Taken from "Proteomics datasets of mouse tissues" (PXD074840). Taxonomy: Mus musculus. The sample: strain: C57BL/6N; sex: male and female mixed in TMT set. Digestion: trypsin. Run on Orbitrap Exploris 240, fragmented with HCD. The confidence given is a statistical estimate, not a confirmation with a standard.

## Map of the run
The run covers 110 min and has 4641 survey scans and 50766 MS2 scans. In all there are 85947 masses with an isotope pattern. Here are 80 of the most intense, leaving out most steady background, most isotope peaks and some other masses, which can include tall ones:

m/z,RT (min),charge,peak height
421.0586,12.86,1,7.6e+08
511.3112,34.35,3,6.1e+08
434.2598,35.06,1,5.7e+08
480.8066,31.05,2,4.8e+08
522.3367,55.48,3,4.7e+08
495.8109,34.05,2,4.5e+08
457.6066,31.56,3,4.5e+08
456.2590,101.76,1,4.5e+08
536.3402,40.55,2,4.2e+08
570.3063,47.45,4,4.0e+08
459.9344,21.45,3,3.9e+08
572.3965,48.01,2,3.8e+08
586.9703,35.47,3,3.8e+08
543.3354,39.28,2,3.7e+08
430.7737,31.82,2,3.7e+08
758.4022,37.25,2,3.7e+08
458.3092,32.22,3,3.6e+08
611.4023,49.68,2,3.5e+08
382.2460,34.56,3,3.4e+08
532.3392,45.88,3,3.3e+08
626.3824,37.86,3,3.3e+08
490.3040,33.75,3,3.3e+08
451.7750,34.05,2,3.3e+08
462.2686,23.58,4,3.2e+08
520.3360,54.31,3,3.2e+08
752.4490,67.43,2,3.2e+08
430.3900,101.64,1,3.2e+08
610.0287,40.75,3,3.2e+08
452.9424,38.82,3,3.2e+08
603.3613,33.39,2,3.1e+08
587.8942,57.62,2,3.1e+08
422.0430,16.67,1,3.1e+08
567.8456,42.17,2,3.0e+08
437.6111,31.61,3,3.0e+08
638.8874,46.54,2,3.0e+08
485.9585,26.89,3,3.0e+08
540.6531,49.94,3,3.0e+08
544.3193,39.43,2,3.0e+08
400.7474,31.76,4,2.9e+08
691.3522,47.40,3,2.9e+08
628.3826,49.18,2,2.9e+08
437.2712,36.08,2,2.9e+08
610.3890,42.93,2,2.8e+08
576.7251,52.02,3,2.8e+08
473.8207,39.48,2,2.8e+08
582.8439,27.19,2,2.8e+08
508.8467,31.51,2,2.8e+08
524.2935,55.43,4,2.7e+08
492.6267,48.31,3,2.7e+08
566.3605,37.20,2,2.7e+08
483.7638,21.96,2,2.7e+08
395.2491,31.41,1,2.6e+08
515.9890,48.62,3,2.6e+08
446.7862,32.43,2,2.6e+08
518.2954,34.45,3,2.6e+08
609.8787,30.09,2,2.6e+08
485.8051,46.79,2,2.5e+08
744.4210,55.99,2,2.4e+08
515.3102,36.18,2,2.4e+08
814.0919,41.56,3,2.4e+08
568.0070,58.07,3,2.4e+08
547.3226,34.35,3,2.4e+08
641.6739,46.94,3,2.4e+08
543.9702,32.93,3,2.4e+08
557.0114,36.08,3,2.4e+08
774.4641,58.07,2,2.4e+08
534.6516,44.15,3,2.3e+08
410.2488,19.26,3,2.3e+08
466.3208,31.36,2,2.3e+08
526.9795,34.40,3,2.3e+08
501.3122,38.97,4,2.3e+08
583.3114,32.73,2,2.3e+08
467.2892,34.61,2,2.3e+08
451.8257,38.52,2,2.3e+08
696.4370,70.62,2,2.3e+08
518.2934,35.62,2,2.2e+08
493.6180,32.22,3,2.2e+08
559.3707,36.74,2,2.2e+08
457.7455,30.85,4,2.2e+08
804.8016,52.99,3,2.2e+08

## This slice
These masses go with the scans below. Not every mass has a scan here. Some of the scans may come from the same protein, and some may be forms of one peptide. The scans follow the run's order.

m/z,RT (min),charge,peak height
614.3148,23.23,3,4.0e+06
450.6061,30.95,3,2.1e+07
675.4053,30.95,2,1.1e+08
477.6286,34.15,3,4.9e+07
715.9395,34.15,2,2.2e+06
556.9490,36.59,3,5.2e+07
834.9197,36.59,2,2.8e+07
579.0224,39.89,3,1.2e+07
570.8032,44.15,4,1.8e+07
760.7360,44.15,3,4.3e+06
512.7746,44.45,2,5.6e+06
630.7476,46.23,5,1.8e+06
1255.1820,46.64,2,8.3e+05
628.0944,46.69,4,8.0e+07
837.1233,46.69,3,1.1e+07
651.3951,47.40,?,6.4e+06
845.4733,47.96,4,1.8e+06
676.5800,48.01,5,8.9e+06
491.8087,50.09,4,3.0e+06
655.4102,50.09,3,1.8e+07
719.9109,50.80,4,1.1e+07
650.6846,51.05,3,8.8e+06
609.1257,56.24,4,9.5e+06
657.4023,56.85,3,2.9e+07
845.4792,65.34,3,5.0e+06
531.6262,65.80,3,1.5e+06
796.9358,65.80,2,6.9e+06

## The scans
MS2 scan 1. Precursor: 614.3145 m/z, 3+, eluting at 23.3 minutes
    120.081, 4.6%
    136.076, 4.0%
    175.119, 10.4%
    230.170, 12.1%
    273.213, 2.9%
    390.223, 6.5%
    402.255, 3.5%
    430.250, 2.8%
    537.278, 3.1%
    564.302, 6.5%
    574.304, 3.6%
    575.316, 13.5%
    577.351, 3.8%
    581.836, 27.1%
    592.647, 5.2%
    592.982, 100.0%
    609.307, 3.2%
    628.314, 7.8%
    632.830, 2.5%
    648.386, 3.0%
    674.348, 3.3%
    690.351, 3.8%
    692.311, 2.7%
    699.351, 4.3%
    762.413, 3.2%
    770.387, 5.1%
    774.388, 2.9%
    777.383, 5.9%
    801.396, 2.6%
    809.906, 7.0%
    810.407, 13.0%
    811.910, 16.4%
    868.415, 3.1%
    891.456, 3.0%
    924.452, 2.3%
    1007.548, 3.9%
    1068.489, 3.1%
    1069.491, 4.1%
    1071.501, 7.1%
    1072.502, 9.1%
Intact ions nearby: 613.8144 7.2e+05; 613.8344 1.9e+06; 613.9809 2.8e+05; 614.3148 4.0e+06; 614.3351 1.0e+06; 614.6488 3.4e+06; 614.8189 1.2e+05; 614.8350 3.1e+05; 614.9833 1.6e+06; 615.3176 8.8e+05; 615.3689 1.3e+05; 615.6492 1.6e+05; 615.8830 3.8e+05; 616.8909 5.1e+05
Ions assigned:
y_1 +R	175.119
y_4²⁺ +SC(cam)K(tmt)	390.223
y_6 +VE	1007.548
y_8²⁺ +AA	575.316
y_9²⁺ +D	632.830
b_2 +(tmt)-AE	430.250
b_4 +M(ox)D	692.311
y_4-NH3	762.413
y_5-NH3	891.456
b_4-CH4SO	628.314
b_5-CH4SO	699.351
b_6-CH4SO	770.387
a_1	273.213
a_2	402.255
prec-CH4SO³⁺	592.982
whole tag	230.170
Ranked matches:
1. (tmt)-AEM(ox)DAAVESC(cam)K(tmt)R, 99%

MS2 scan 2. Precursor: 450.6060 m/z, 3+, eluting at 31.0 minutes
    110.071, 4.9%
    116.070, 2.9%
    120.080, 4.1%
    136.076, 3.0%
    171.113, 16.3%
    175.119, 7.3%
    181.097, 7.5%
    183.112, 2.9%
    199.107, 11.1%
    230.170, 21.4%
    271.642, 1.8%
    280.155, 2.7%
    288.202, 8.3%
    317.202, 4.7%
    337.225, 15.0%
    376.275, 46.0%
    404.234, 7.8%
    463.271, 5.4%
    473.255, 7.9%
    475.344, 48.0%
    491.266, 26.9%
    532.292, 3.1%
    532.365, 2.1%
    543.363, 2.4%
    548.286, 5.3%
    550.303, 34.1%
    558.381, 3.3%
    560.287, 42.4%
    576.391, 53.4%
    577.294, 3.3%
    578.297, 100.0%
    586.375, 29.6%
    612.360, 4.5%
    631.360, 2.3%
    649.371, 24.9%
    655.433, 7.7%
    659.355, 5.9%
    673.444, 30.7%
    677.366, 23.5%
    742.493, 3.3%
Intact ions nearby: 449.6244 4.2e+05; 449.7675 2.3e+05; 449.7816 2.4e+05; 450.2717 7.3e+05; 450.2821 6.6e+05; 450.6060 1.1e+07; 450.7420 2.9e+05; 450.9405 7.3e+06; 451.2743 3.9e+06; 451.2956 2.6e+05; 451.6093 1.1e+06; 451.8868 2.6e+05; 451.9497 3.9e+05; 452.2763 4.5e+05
Ions assigned:
y_1 +K(tmt)	376.275
y_2 +V	475.344
y_3 +T	576.391
y_4 +P	673.444
y_4²⁺	337.225
b_1 +(tmt)-S	317.202
b_2 +S	404.234
b_3 +S	491.266
b_4 +S	578.297
b_5 +V	677.366
y_3-H2O	558.381
y_4-H2O	655.433
b_3-H2O	473.255
b_4-H2O	560.287
b_5-H2O	659.355
a_3	463.271
a_4	550.303
a_5	649.371
internal-PT-CO	171.113
internal-PT-H2O	181.097
internal-PT	199.107
whole tag	230.170
Ranked matches:
1. (tmt)-SSSSVPTVK(tmt), 99%

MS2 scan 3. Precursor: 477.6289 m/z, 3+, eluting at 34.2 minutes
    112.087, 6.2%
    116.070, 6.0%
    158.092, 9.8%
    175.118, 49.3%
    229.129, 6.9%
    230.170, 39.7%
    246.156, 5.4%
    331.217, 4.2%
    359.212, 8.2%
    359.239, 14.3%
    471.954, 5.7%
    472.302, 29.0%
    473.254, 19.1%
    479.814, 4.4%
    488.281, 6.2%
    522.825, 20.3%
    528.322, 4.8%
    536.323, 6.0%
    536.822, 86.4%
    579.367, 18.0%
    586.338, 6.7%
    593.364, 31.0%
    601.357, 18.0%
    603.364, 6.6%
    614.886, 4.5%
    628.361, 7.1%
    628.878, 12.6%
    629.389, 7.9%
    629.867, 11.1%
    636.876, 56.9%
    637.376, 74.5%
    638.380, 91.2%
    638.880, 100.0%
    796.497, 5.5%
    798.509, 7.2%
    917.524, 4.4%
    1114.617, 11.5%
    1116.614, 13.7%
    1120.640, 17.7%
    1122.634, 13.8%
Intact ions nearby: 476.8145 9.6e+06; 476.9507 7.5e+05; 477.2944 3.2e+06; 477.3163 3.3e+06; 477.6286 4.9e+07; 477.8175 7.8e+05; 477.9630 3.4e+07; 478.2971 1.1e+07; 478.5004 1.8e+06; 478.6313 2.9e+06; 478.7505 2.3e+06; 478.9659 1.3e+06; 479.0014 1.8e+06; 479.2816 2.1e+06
Ions assigned:
y_1 +R	175.118
y_2 +A	246.156
y_3 +I	359.239
y_4 +E	488.281
y_6²⁺ +LK(tmt)	479.814
b_1 +(tmt)-E	359.212
b_2 +N	473.254
b_3 +L	586.338
b_4²⁺ +K(tmt)	472.302
b_5²⁺ +E	536.822
b_6²⁺ +I	593.364
b_7²⁺ +A	628.878
y_1-NH3	158.092
y_2-NH3	229.129
y_7-NH3²⁺	528.322
a_1	331.217
prec-NH3³⁺	471.954
immonium R-NH3	112.087
whole tag	230.170
Ranked matches:
1. (tmt)-ENLK(tmt)EIAR, 99%

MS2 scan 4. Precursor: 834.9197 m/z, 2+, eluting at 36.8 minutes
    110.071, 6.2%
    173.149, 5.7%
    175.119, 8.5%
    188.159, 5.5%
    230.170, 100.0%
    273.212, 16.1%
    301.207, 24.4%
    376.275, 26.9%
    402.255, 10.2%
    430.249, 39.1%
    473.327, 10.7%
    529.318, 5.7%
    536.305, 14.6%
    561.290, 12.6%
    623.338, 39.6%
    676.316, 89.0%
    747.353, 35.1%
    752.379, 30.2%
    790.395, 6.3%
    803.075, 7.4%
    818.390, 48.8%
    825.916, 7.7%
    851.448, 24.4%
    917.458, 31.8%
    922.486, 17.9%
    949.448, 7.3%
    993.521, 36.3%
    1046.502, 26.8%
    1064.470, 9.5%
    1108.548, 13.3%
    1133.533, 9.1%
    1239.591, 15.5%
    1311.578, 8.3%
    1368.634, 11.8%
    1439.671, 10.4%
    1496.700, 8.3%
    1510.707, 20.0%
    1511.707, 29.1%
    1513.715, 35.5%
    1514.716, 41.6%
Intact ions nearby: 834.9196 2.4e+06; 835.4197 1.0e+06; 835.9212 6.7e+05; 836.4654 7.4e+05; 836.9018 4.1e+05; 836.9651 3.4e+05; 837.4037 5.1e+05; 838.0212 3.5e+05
Ions assigned:
y_1 +K(tmt)	376.275
y_2 +C(cam)	536.305
y_3 +S	623.338
y_4 +E	752.379
y_5 +V	851.448
y_6 +A	922.486
y_7 +A	993.521
y_8 +D	1108.548
y_9 +M	1239.591
y_10 +E	1368.634
b_1 +(tmt)-A	301.207
b_2 +E	430.249
b_3 +M	561.290
b_4 +D	676.316
b_5 +A	747.353
b_6 +A	818.390
b_7 +V	917.458
b_8 +E	1046.502
b_9 +S	1133.533
a_1	273.212
a_2	402.255
a_6	790.395
prec-H2O²⁺	825.916
whole tag	230.170
Ranked matches:
1. (tmt)-AEMDAAVESC(cam)K(tmt), 99%

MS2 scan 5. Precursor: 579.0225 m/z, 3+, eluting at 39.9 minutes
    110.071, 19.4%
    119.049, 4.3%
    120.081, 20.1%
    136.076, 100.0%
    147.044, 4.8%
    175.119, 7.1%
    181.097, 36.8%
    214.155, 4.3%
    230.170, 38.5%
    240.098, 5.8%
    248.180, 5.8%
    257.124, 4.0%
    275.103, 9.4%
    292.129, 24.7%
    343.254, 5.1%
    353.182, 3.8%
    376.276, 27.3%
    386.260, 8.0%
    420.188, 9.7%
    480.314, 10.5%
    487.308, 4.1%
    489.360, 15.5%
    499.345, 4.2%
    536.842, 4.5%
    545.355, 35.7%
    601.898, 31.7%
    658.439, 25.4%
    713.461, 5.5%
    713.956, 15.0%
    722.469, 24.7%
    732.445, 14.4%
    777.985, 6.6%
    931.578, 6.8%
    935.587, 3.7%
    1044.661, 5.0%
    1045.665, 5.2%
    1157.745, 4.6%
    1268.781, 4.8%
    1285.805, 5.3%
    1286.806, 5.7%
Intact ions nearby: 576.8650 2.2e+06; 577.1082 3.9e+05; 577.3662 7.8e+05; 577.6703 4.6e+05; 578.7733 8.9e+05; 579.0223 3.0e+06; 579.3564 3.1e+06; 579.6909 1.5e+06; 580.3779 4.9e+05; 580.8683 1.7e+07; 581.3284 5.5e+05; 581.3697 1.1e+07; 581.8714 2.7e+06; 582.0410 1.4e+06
Ions assigned:
y_1 +K(tmt)	376.276
y_2 +L	489.360
y_4 +EN	732.445
y_5²⁺ +K(tmt)	545.355
y_6²⁺ +I	601.898
y_7²⁺ +L	658.439
y_8²⁺ +Q	722.469
b_2 +YQ	292.129
b_3 +Q	420.188
y_5-NH3²⁺	536.842
y_8-H2O²⁺	713.461
y_8-NH3²⁺	713.956
y_9-NH3²⁺	777.985
b_2-NH3	275.103
internal-QQ	257.124
internal-K(tmt)E	487.308
immonium Y	136.076
whole tag	230.170
Ranked matches:
1. YQQLIK(tmt)ENLK(tmt), 99%

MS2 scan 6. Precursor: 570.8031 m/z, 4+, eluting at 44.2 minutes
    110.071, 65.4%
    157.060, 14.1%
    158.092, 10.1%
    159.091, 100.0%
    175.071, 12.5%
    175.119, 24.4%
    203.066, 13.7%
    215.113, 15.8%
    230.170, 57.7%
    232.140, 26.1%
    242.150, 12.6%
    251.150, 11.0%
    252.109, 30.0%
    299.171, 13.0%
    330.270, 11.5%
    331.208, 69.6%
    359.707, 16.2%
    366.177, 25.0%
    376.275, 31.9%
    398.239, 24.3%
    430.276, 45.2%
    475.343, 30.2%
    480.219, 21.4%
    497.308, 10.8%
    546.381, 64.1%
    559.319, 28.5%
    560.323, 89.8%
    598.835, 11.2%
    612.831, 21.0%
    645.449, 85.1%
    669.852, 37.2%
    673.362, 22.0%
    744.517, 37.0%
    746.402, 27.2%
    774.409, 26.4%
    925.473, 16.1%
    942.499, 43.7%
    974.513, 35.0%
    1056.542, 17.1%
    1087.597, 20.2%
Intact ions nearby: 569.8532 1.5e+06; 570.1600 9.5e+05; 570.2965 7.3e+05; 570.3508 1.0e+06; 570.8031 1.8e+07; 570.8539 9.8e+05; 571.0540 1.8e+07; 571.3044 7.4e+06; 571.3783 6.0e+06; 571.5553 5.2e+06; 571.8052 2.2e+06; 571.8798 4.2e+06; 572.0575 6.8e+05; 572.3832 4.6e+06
Ions assigned:
y_1 +R	175.119
y_2 +G	232.140
y_3 +V	331.208
y_4 +V	430.276
y_5 +E	559.319
y_6 +N	673.362
y_7 +T	774.409
y_9 +PA	942.499
y_10 +N	1056.542
b_2 +SD	203.066
b_3 +K(tmt)	560.323
b_4 +W	746.402
b_6 +ID	974.513
b_7 +I	1087.597
b_8²⁺ +H	612.831
b_9²⁺ +N	669.852
y_1-NH3	158.092
y_2-NH3	215.113
y_9-NH3	925.473
a_2	175.071
internal-IH	251.150
internal-HN	252.109
internal-DIH	366.177
internal-DIHN	480.219
immonium H	110.071
immonium W	159.091
whole tag	230.170
Ranked matches:
1. SDK(tmt)WIDIHNPATNEVVGR, 99%

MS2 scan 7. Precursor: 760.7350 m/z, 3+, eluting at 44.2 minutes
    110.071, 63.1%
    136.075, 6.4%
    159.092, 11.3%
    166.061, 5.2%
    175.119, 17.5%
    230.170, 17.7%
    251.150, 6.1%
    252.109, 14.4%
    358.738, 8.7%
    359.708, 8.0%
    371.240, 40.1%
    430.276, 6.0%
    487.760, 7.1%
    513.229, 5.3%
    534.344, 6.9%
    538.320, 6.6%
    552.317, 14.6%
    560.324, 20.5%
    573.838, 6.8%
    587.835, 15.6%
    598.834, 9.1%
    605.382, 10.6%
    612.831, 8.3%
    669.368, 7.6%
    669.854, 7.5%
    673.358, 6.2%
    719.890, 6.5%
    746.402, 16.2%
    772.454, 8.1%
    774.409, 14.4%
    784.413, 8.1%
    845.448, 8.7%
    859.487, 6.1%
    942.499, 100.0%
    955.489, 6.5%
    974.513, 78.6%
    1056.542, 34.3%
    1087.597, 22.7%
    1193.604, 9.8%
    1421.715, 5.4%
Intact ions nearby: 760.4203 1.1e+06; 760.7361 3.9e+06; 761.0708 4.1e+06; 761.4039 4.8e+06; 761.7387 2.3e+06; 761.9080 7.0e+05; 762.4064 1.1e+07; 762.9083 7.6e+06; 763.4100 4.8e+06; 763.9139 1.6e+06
The same neutral mass as scan 6, at another charge and at about the same time. Shared peaks include that scan's b_8²⁺, b_9²⁺, y_1, y_4, y_6, y_7, y_9 and y_10.
Ions assigned:
y_1 +R	175.119
y_4 +VVG	430.276
y_6 +NE	673.358
y_7 +T	774.409
y_8 +A	845.448
y_9 +P	942.499
y_10 +N	1056.542
y_11 +H	1193.604
y_13 +DI	1421.715
b_3 +SDK(tmt)	560.324
b_4 +W	746.402
b_5 +I	859.487
b_6 +D	974.513
b_6²⁺	487.760
b_7 +I	1087.597
b_8²⁺ +H	612.831
b_9²⁺ +N	669.854
internal-IH	251.150
internal-HN	252.109
internal-PATNE	513.229
internal-DK(tmt)WI	772.454
immonium H	110.071
immonium W	159.092
whole tag	230.170
Ranked matches:
1. SDK(tmt)WIDIHNPATNEVVGR, 99%

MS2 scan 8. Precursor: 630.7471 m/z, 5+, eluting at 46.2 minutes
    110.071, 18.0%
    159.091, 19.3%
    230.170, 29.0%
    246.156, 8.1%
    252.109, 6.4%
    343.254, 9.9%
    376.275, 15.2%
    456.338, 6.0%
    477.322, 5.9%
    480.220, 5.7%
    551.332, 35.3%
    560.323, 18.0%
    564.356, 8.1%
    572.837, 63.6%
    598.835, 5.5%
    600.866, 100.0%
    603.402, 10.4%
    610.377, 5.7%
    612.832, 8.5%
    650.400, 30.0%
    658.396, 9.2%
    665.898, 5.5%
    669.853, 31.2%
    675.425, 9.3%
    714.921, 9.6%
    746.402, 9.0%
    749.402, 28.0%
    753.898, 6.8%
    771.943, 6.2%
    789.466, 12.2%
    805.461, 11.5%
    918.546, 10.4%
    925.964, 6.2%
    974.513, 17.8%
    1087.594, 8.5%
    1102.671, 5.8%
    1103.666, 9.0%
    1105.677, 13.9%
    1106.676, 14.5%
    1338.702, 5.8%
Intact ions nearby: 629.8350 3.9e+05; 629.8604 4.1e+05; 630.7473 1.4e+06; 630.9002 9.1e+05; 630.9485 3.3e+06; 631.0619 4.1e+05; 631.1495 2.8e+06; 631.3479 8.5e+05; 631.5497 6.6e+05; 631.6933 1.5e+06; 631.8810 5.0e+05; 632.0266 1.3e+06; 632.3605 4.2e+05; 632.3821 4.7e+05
Against scan 6, this peptide measures about 869.52 Da heavier. The peaks in common include scan 6's b_3, b_4, b_6, b_7, b_8²⁺ and b_9²⁺.
Ions assigned:
y_1 +K(tmt)	376.275
y_2 +T	477.322
y_3 +S	564.356
y_5 +PQ	789.466
y_8²⁺ +GRV	551.332
y_9²⁺ +V	600.866
y_10²⁺ +V	650.400
y_11²⁺ +E	714.921
y_12²⁺ +N	771.943
b_3 +SDK(tmt)	560.323
b_4 +W	746.402
b_6 +ID	974.513
b_7 +I	1087.594
b_8²⁺ +H	612.832
b_9 +N	1338.702
b_9²⁺	669.853
b_11²⁺ +PA	753.898
b_14²⁺ +TNE	925.964
internal-HN	252.109
internal-DIHN	480.220
immonium H	110.071
immonium W	159.091
whole tag	230.170
Ranked matches:
1. SDK(tmt)WIDIHNPATNEVVGRVPQSTK(tmt), 99%

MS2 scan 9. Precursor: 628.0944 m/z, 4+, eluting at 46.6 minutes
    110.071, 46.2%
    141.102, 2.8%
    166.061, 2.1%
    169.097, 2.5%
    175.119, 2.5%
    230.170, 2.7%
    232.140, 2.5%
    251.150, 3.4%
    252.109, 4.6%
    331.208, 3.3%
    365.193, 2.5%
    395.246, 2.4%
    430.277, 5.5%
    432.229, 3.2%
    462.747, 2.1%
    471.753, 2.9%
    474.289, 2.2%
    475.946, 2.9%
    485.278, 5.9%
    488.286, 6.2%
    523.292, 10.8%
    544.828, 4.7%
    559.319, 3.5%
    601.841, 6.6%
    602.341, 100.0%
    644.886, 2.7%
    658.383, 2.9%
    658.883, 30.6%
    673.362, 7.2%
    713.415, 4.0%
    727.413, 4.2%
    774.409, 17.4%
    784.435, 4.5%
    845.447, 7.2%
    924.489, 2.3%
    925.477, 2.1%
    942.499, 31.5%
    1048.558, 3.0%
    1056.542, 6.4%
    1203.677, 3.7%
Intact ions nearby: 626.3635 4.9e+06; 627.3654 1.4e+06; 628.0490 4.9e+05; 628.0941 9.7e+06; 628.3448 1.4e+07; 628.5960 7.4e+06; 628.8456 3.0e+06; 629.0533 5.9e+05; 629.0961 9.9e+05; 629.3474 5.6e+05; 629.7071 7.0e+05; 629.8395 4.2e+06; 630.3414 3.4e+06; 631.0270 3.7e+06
Relative to scan 6, the neutral mass is about 229.17 Da heavier. Recurring here: scan 6's y_2, y_3, y_4, y_5, y_6, y_7, y_9 and y_10. Shifted by that mass, divided by the ion's charge: that scan's b_2 to 432.229, b_6 to 1203.677, b_8²⁺ to 727.413, b_9²⁺ to 784.435.
Ions assigned:
y_1 +R	175.119
y_2 +G	232.140
y_3 +V	331.208
y_4 +V	430.277
y_5 +E	559.319
y_6 +N	673.362
y_7 +T	774.409
y_8 +A	845.447
y_9 +P	942.499
y_9²⁺	471.753
y_10 +N	1056.542
b_2 +(tmt)-SD	432.229
b_3²⁺ +K(tmt)	395.246
b_4²⁺ +W	488.286
b_5²⁺ +I	544.828
b_6 +D	1203.677
b_6²⁺	602.341
b_7²⁺ +I	658.883
b_8²⁺ +H	727.413
b_8³⁺	485.278
b_9²⁺ +N	784.435
b_9³⁺	523.292
y_9-H2O	924.489
y_9-NH3	925.477
y_9-H2O²⁺	462.747
internal-PA-CO	141.102
internal-PA	169.097
internal-IH	251.150
internal-HN	252.109
internal-IHN	365.193
immonium H	110.071
whole tag	230.170
Ranked matches:
1. (tmt)-SDK(tmt)WIDIHNPATNEVVGR, 99%

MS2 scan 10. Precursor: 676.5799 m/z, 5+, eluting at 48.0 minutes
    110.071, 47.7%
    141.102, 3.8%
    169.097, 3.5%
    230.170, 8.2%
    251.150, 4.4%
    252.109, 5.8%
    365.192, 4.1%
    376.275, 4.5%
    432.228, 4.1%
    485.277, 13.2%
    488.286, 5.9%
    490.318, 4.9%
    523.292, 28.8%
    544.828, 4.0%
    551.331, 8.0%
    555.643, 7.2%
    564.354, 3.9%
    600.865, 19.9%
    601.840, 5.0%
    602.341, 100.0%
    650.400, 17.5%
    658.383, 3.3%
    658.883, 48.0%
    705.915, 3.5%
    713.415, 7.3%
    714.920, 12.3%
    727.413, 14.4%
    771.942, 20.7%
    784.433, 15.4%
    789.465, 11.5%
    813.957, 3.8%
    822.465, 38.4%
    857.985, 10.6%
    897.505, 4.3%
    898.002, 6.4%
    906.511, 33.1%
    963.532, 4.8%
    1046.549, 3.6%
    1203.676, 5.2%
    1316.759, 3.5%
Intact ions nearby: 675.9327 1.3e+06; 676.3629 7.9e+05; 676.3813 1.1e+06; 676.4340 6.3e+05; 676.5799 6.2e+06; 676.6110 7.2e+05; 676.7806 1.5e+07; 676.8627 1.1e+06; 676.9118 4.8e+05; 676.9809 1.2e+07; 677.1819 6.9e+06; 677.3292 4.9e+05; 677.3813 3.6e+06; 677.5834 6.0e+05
Compared with scan 8, the neutral mass is about 229.16 Da heavier. Shared peaks include that scan's y_1, y_3, y_5, y_8²⁺, y_9²⁺, y_10²⁺, y_11²⁺ and y_12²⁺. Shifted by that mass, divided by the ion's charge: scan 8's b_6 to 1203.676, b_7 to 1316.759, b_8²⁺ to 727.413, b_9²⁺ to 784.433.
Ions assigned:
y_1 +K(tmt)	376.275
y_3 +ST	564.354
y_5 +PQ	789.465
y_8²⁺ +GRV	551.331
y_9²⁺ +V	600.865
y_10²⁺ +V	650.400
y_11²⁺ +E	714.920
y_12²⁺ +N	771.942
y_13²⁺ +T	822.465
y_14²⁺ +A	857.985
y_15²⁺ +P	906.511
y_16²⁺ +N	963.532
b_2 +(tmt)-SD	432.228
b_4²⁺ +K(tmt)W	488.286
b_5²⁺ +I	544.828
b_6 +D	1203.676
b_6²⁺	602.341
b_7 +I	1316.759
b_7²⁺	658.883
b_8²⁺ +H	727.413
b_8³⁺	485.277
b_9²⁺ +N	784.433
b_9³⁺	523.292
b_10³⁺ +P	555.643
y_11-H2O²⁺	705.915
y_13-NH3²⁺	813.957
y_15-H2O²⁺	897.505
y_15-NH3²⁺	898.002
internal-PA-CO	141.102
internal-PA	169.097
internal-IH	251.150
internal-HN	252.109
internal-IHN	365.192
immonium H	110.071
whole tag	230.170
Ranked matches:
1. (tmt)-SDK(tmt)WIDIHNPATNEVVGRVPQSTK(tmt), 99%

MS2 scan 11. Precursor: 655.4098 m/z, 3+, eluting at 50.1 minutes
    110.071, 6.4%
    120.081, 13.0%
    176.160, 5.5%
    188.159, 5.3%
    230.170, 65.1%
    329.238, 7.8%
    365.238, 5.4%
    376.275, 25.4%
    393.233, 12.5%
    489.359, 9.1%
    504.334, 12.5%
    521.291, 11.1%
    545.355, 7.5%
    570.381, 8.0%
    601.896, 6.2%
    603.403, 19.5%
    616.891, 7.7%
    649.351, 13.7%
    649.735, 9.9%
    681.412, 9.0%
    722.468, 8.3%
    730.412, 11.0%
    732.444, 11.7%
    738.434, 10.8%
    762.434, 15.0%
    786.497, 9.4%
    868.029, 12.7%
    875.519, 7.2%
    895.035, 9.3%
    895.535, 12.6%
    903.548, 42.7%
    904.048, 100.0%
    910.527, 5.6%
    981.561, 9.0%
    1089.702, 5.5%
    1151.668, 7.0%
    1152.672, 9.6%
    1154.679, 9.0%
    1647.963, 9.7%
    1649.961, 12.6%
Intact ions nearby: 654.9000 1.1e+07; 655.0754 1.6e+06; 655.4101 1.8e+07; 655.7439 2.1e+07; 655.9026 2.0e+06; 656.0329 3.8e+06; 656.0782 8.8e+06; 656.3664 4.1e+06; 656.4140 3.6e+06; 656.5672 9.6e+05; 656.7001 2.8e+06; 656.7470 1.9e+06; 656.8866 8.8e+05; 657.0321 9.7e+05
Relative to scan 5, this peptide measures about 229.16 Da heavier. The peaks in common include scan 5's y_1, y_2, y_4, y_5²⁺, y_6²⁺ and y_8²⁺. Moved by the same mass: scan 5's b_2 to 521.291, b_3 to 649.351.
Ions assigned:
y_1 +K(tmt)	376.275
y_2 +L	489.359
y_3 +N	603.403
y_4 +E	732.444
y_5 +K(tmt)	1089.702
y_5²⁺	545.355
y_6²⁺ +I	601.896
y_8²⁺ +QL	722.468
y_9²⁺ +Q	786.497
b_1 +(tmt)-Y	393.233
b_2 +Q	521.291
b_3 +Q	649.351
b_4 +L	762.434
b_5 +I	875.519
b_6²⁺ +K(tmt)	616.891
b_7²⁺ +E	681.412
b_8²⁺ +N	738.434
a_1	365.238
prec-NH3³⁺	649.735
whole tag	230.170
Ranked matches:
1. (tmt)-YQQLIK(tmt)ENLK(tmt), 99%

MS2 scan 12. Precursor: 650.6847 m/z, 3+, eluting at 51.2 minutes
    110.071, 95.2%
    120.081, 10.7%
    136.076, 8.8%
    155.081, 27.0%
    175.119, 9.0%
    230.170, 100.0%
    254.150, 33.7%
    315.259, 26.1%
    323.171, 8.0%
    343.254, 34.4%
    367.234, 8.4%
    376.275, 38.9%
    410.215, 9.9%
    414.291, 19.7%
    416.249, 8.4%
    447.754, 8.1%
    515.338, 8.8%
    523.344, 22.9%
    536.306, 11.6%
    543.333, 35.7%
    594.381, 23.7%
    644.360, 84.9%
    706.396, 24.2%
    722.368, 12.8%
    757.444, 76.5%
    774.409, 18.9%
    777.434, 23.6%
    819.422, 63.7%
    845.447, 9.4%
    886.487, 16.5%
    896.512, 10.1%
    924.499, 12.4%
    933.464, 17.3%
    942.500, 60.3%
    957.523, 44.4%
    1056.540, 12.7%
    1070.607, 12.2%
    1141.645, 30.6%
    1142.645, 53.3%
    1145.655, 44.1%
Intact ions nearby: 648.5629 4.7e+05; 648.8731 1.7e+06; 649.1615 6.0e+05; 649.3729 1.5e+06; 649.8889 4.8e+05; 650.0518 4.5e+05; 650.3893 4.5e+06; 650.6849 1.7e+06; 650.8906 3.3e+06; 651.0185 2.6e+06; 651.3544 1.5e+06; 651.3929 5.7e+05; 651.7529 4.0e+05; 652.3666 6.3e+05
Relative to scan 7, the neutral mass is about 330.15 Da lighter. The peaks in common include scan 7's y_1, y_7, y_8, y_9 and y_10. Shifted by that mass, divided by the ion's charge: scan 7's b_4 to 416.249 (b_1 here), b_6 to 644.360 (b_3 here), b_7 to 757.444 (b_4 here), b_8²⁺ to 447.754 (b_5²⁺ here).
Ions assigned:
y_1 +R	175.119
y_7	774.409
y_8 +A	845.447
y_9 +P	942.500
y_10 +N	1056.540
b_1 +(tmt)-W	416.249
b_3 +ID	644.360
b_4 +I	757.444
b_5²⁺ +H	447.754
immonium H	110.071
whole tag	230.170
Ranked matches:
1. (tmt)-WIDIHNPATNEVVGR, 99%
Probably co-isolated: (tmt)-IAEYAFK(tmt), charge 2, m/z 650.39; its peaks: y_1 376.275, b_2 414.291, y_2 523.344, b_3 543.333, y_3 594.381, b_4 706.396, b_5 777.434, y_5 886.487, b_6 924.499, y_6 957.523

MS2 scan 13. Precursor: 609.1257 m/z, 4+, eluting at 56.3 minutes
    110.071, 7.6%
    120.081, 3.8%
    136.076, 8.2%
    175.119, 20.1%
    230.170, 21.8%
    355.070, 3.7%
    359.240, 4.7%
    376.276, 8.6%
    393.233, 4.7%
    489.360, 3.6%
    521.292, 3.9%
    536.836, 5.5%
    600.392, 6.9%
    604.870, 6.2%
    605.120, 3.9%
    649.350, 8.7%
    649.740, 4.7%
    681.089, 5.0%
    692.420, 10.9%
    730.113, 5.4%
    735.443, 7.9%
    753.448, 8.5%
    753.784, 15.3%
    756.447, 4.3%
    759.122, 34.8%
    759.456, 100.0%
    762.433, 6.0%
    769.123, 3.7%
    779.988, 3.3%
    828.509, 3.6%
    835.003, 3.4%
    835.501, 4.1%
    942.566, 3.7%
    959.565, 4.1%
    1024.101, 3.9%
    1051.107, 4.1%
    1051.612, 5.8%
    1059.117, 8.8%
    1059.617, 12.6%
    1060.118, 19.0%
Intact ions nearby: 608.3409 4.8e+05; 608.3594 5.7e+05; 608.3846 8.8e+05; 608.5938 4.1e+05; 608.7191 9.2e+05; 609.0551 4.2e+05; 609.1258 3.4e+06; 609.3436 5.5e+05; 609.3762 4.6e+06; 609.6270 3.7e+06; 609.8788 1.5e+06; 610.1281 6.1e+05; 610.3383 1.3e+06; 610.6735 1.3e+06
Compared with scan 11, the neutral mass is about 469.27 Da heavier. Shared peaks include scan 11's b_1, b_2, b_3 and b_4. Moved by the same mass, divided by the ion's charge: scan 11's y_5²⁺ to 779.988 (y_9²⁺ here).
Ions assigned:
y_1 +R	175.119
y_3 +IA	359.240
y_7²⁺	536.836
y_9²⁺ +K(tmt)E	779.988
y_13³⁺	681.089
b_1 +(tmt)-Y	393.233
b_2 +Q	521.292
b_3 +Q	649.350
b_4 +L	762.433
b_11³⁺	692.420
b_12³⁺ +I	730.113
y_5-NH3	828.509
prec-NH3⁴⁺	604.870
internal-IK(tmt)E	600.392
immonium Y	136.076
whole tag	230.170
prec-NH3⁴⁺ iso1	605.120
Ranked matches:
1. (tmt)-YQQLIK(tmt)ENLK(tmt)EIAR, 99%

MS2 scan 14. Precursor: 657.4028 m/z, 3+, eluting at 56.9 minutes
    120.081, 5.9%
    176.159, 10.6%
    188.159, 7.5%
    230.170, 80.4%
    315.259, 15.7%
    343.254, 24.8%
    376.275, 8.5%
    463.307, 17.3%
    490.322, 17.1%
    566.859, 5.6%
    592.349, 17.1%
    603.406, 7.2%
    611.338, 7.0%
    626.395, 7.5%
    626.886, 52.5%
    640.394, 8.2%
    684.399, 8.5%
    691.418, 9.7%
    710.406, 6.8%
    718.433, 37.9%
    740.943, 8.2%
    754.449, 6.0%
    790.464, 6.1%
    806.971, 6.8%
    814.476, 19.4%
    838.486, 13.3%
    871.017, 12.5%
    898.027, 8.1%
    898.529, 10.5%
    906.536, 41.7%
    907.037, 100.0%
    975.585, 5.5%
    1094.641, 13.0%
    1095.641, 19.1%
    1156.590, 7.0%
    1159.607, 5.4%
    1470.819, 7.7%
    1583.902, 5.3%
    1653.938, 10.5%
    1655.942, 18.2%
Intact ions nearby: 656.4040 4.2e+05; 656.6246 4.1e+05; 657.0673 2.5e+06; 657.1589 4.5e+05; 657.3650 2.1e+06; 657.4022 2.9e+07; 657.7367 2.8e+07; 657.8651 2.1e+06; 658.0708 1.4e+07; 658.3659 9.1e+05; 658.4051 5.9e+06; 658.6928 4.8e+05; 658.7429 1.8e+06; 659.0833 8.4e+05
Ions assigned:
y_1 +K(tmt)	376.275
y_2 +S	463.307
y_3 +E	592.349
y_4 +V	691.418
y_5 +F	838.486
y_7²⁺ +GK(tmt)	626.886
y_8²⁺ +D	684.399
y_9²⁺ +I	740.943
y_10²⁺ +F	814.476
b_1 +(tmt)-L	343.254
b_2 +F	490.322
b_3 +I	603.406
b_4 +D	718.433
b_6²⁺ +GK(tmt)	566.859
b_7²⁺ +F	640.394
b_9²⁺ +VE	754.449
a_1	315.259
immonium F	120.081
whole tag	230.170
Ranked matches:
1. (tmt)-LFIDGK(tmt)FVESK(tmt), 99%

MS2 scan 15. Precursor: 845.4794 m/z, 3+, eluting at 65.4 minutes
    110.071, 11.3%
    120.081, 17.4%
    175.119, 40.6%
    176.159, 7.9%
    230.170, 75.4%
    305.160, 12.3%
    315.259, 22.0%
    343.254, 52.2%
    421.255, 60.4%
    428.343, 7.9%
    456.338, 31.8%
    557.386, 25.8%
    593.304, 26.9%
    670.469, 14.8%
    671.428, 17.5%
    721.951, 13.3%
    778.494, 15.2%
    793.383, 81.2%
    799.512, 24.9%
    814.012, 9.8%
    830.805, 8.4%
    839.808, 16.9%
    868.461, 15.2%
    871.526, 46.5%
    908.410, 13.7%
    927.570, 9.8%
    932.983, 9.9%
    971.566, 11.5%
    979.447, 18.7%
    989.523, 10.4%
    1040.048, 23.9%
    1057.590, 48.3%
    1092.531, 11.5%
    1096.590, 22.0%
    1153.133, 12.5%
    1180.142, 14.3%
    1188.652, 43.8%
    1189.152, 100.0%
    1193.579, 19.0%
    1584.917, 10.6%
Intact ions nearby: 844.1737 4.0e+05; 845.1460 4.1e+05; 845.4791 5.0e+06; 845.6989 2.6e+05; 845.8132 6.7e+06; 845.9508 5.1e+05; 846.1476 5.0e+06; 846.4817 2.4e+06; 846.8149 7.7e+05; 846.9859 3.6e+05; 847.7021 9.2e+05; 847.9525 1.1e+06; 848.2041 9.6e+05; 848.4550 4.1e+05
Ions assigned:
y_1 +R	175.119
y_3 +VF	421.255
y_5 +GD	593.304
y_7 +AE	793.383
y_8 +D	908.410
y_9 +A	979.447
y_10 +L	1092.531
y_11 +T	1193.579
y_14²⁺ +QGK(tmt)	868.461
y_15²⁺ +E	932.983
y_16²⁺ +L	989.523
y_17²⁺ +T	1040.048
y_18²⁺ +I	1096.590
b_1 +(tmt)-L	343.254
b_2 +I	456.338
b_3 +T	557.386
b_4 +L	670.469
b_5 +E	799.512
b_6 +Q	927.570
b_8²⁺ +GK(tmt)	671.428
b_9²⁺ +T	721.951
b_10²⁺ +L	778.494
b_11²⁺ +A	814.012
b_12²⁺ +D	871.526
b_14²⁺ +AE	971.566
b_16²⁺ +GD	1057.590
y_2-NH3	305.160
a_1	315.259
a_2	428.343
prec-NH3³⁺	839.808
immonium F	120.081
whole tag	230.170
Ranked matches:
1. (tmt)-LITLEQGK(tmt)TLADAEGDVFR, 99%

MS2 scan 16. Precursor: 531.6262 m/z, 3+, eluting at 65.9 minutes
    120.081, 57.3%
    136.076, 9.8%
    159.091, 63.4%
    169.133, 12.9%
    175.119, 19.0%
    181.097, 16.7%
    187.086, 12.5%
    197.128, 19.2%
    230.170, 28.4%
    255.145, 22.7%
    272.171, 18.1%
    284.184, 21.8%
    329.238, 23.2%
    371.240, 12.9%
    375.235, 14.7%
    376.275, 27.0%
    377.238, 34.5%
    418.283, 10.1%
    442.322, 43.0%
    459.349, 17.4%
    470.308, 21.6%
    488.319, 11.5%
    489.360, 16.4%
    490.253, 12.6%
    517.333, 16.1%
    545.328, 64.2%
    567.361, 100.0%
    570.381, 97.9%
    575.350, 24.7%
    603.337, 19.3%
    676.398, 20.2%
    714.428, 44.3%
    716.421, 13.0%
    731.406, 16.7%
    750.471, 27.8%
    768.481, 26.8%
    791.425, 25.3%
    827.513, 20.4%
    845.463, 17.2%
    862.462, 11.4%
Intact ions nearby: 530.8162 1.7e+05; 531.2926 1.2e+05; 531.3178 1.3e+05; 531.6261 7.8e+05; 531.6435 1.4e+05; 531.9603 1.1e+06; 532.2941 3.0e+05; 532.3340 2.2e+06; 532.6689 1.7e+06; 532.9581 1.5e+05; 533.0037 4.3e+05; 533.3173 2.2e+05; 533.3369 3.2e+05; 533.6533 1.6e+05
Ions assigned:
y_1 +R	175.119
y_3 +LS	375.235
y_4 +I	488.319
y_5 +S	575.350
y_6 +T	676.398
y_7 +D	791.425
y_8 +A	862.462
b_1 +(tmt)-F	377.238
b_3 +PA	545.328
b_4 +W	731.406
y_4-H2O	470.308
a_3	517.333
immonium F	120.081
immonium W	159.091
whole tag	230.170
Ranked matches:
1. (tmt)-FPAWADTSILSR, 99%

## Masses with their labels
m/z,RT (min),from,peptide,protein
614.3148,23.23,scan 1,(tmt)-AEM(ox)DAAVESC(cam)K(tmt)R,Aldh6a1
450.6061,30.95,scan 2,(tmt)-SSSSVPTVK(tmt),Aldh6a1
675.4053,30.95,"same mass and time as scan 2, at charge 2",(tmt)-SSSSVPTVK(tmt),Aldh6a1
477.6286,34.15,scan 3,(tmt)-ENLK(tmt)EIAR,Aldh6a1
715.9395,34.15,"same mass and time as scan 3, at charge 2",(tmt)-ENLK(tmt)EIAR,Aldh6a1
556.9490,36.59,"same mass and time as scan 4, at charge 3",(tmt)-AEMDAAVESC(cam)K(tmt),Aldh6a1
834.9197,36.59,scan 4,(tmt)-AEMDAAVESC(cam)K(tmt),Aldh6a1
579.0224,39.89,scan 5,YQQLIK(tmt)ENLK(tmt),Aldh6a1
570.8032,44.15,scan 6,SDK(tmt)WIDIHNPATNEVVGR,Aldh6a1
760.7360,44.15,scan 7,SDK(tmt)WIDIHNPATNEVVGR,Aldh6a1
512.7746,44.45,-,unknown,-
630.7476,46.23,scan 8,SDK(tmt)WIDIHNPATNEVVGRVPQSTK(tmt),Aldh6a1
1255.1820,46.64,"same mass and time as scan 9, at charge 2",(tmt)-SDK(tmt)WIDIHNPATNEVVGR,Aldh6a1
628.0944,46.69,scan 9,(tmt)-SDK(tmt)WIDIHNPATNEVVGR,Aldh6a1
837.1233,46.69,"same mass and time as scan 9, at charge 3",(tmt)-SDK(tmt)WIDIHNPATNEVVGR,Aldh6a1
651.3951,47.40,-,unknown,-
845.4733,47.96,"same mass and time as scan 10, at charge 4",(tmt)-SDK(tmt)WIDIHNPATNEVVGRVPQSTK(tmt),Aldh6a1
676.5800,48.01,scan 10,(tmt)-SDK(tmt)WIDIHNPATNEVVGRVPQSTK(tmt),Aldh6a1
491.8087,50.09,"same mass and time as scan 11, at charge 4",(tmt)-YQQLIK(tmt)ENLK(tmt),Aldh6a1
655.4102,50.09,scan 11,(tmt)-YQQLIK(tmt)ENLK(tmt),Aldh6a1
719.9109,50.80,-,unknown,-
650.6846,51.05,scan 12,(tmt)-WIDIHNPATNEVVGR,Aldh6a1
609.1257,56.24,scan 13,(tmt)-YQQLIK(tmt)ENLK(tmt)EIAR,Aldh6a1
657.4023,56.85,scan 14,(tmt)-LFIDGK(tmt)FVESK(tmt),Aldh6a1
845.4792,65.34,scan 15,(tmt)-LITLEQGK(tmt)TLADAEGDVFR,Aldh6a1
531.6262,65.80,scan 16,(tmt)-FPAWADTSILSR,Aldh6a1
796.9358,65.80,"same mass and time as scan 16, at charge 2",(tmt)-FPAWADTSILSR,Aldh6a1

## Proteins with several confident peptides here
- Scans 1, 2, 3, 4, 5, 6, 7, 8, 9, 10, 11, 12, 13, 14, 15 and 16: 12 peptides of Methylmalonate-semialdehyde/malonate-semialdehyde dehydrogenase [acylating], mitochondrial (Aldh6a1, Q9EQ20). These scans cover residues 33-88, 90-101 and 108-140 of its 535 residues.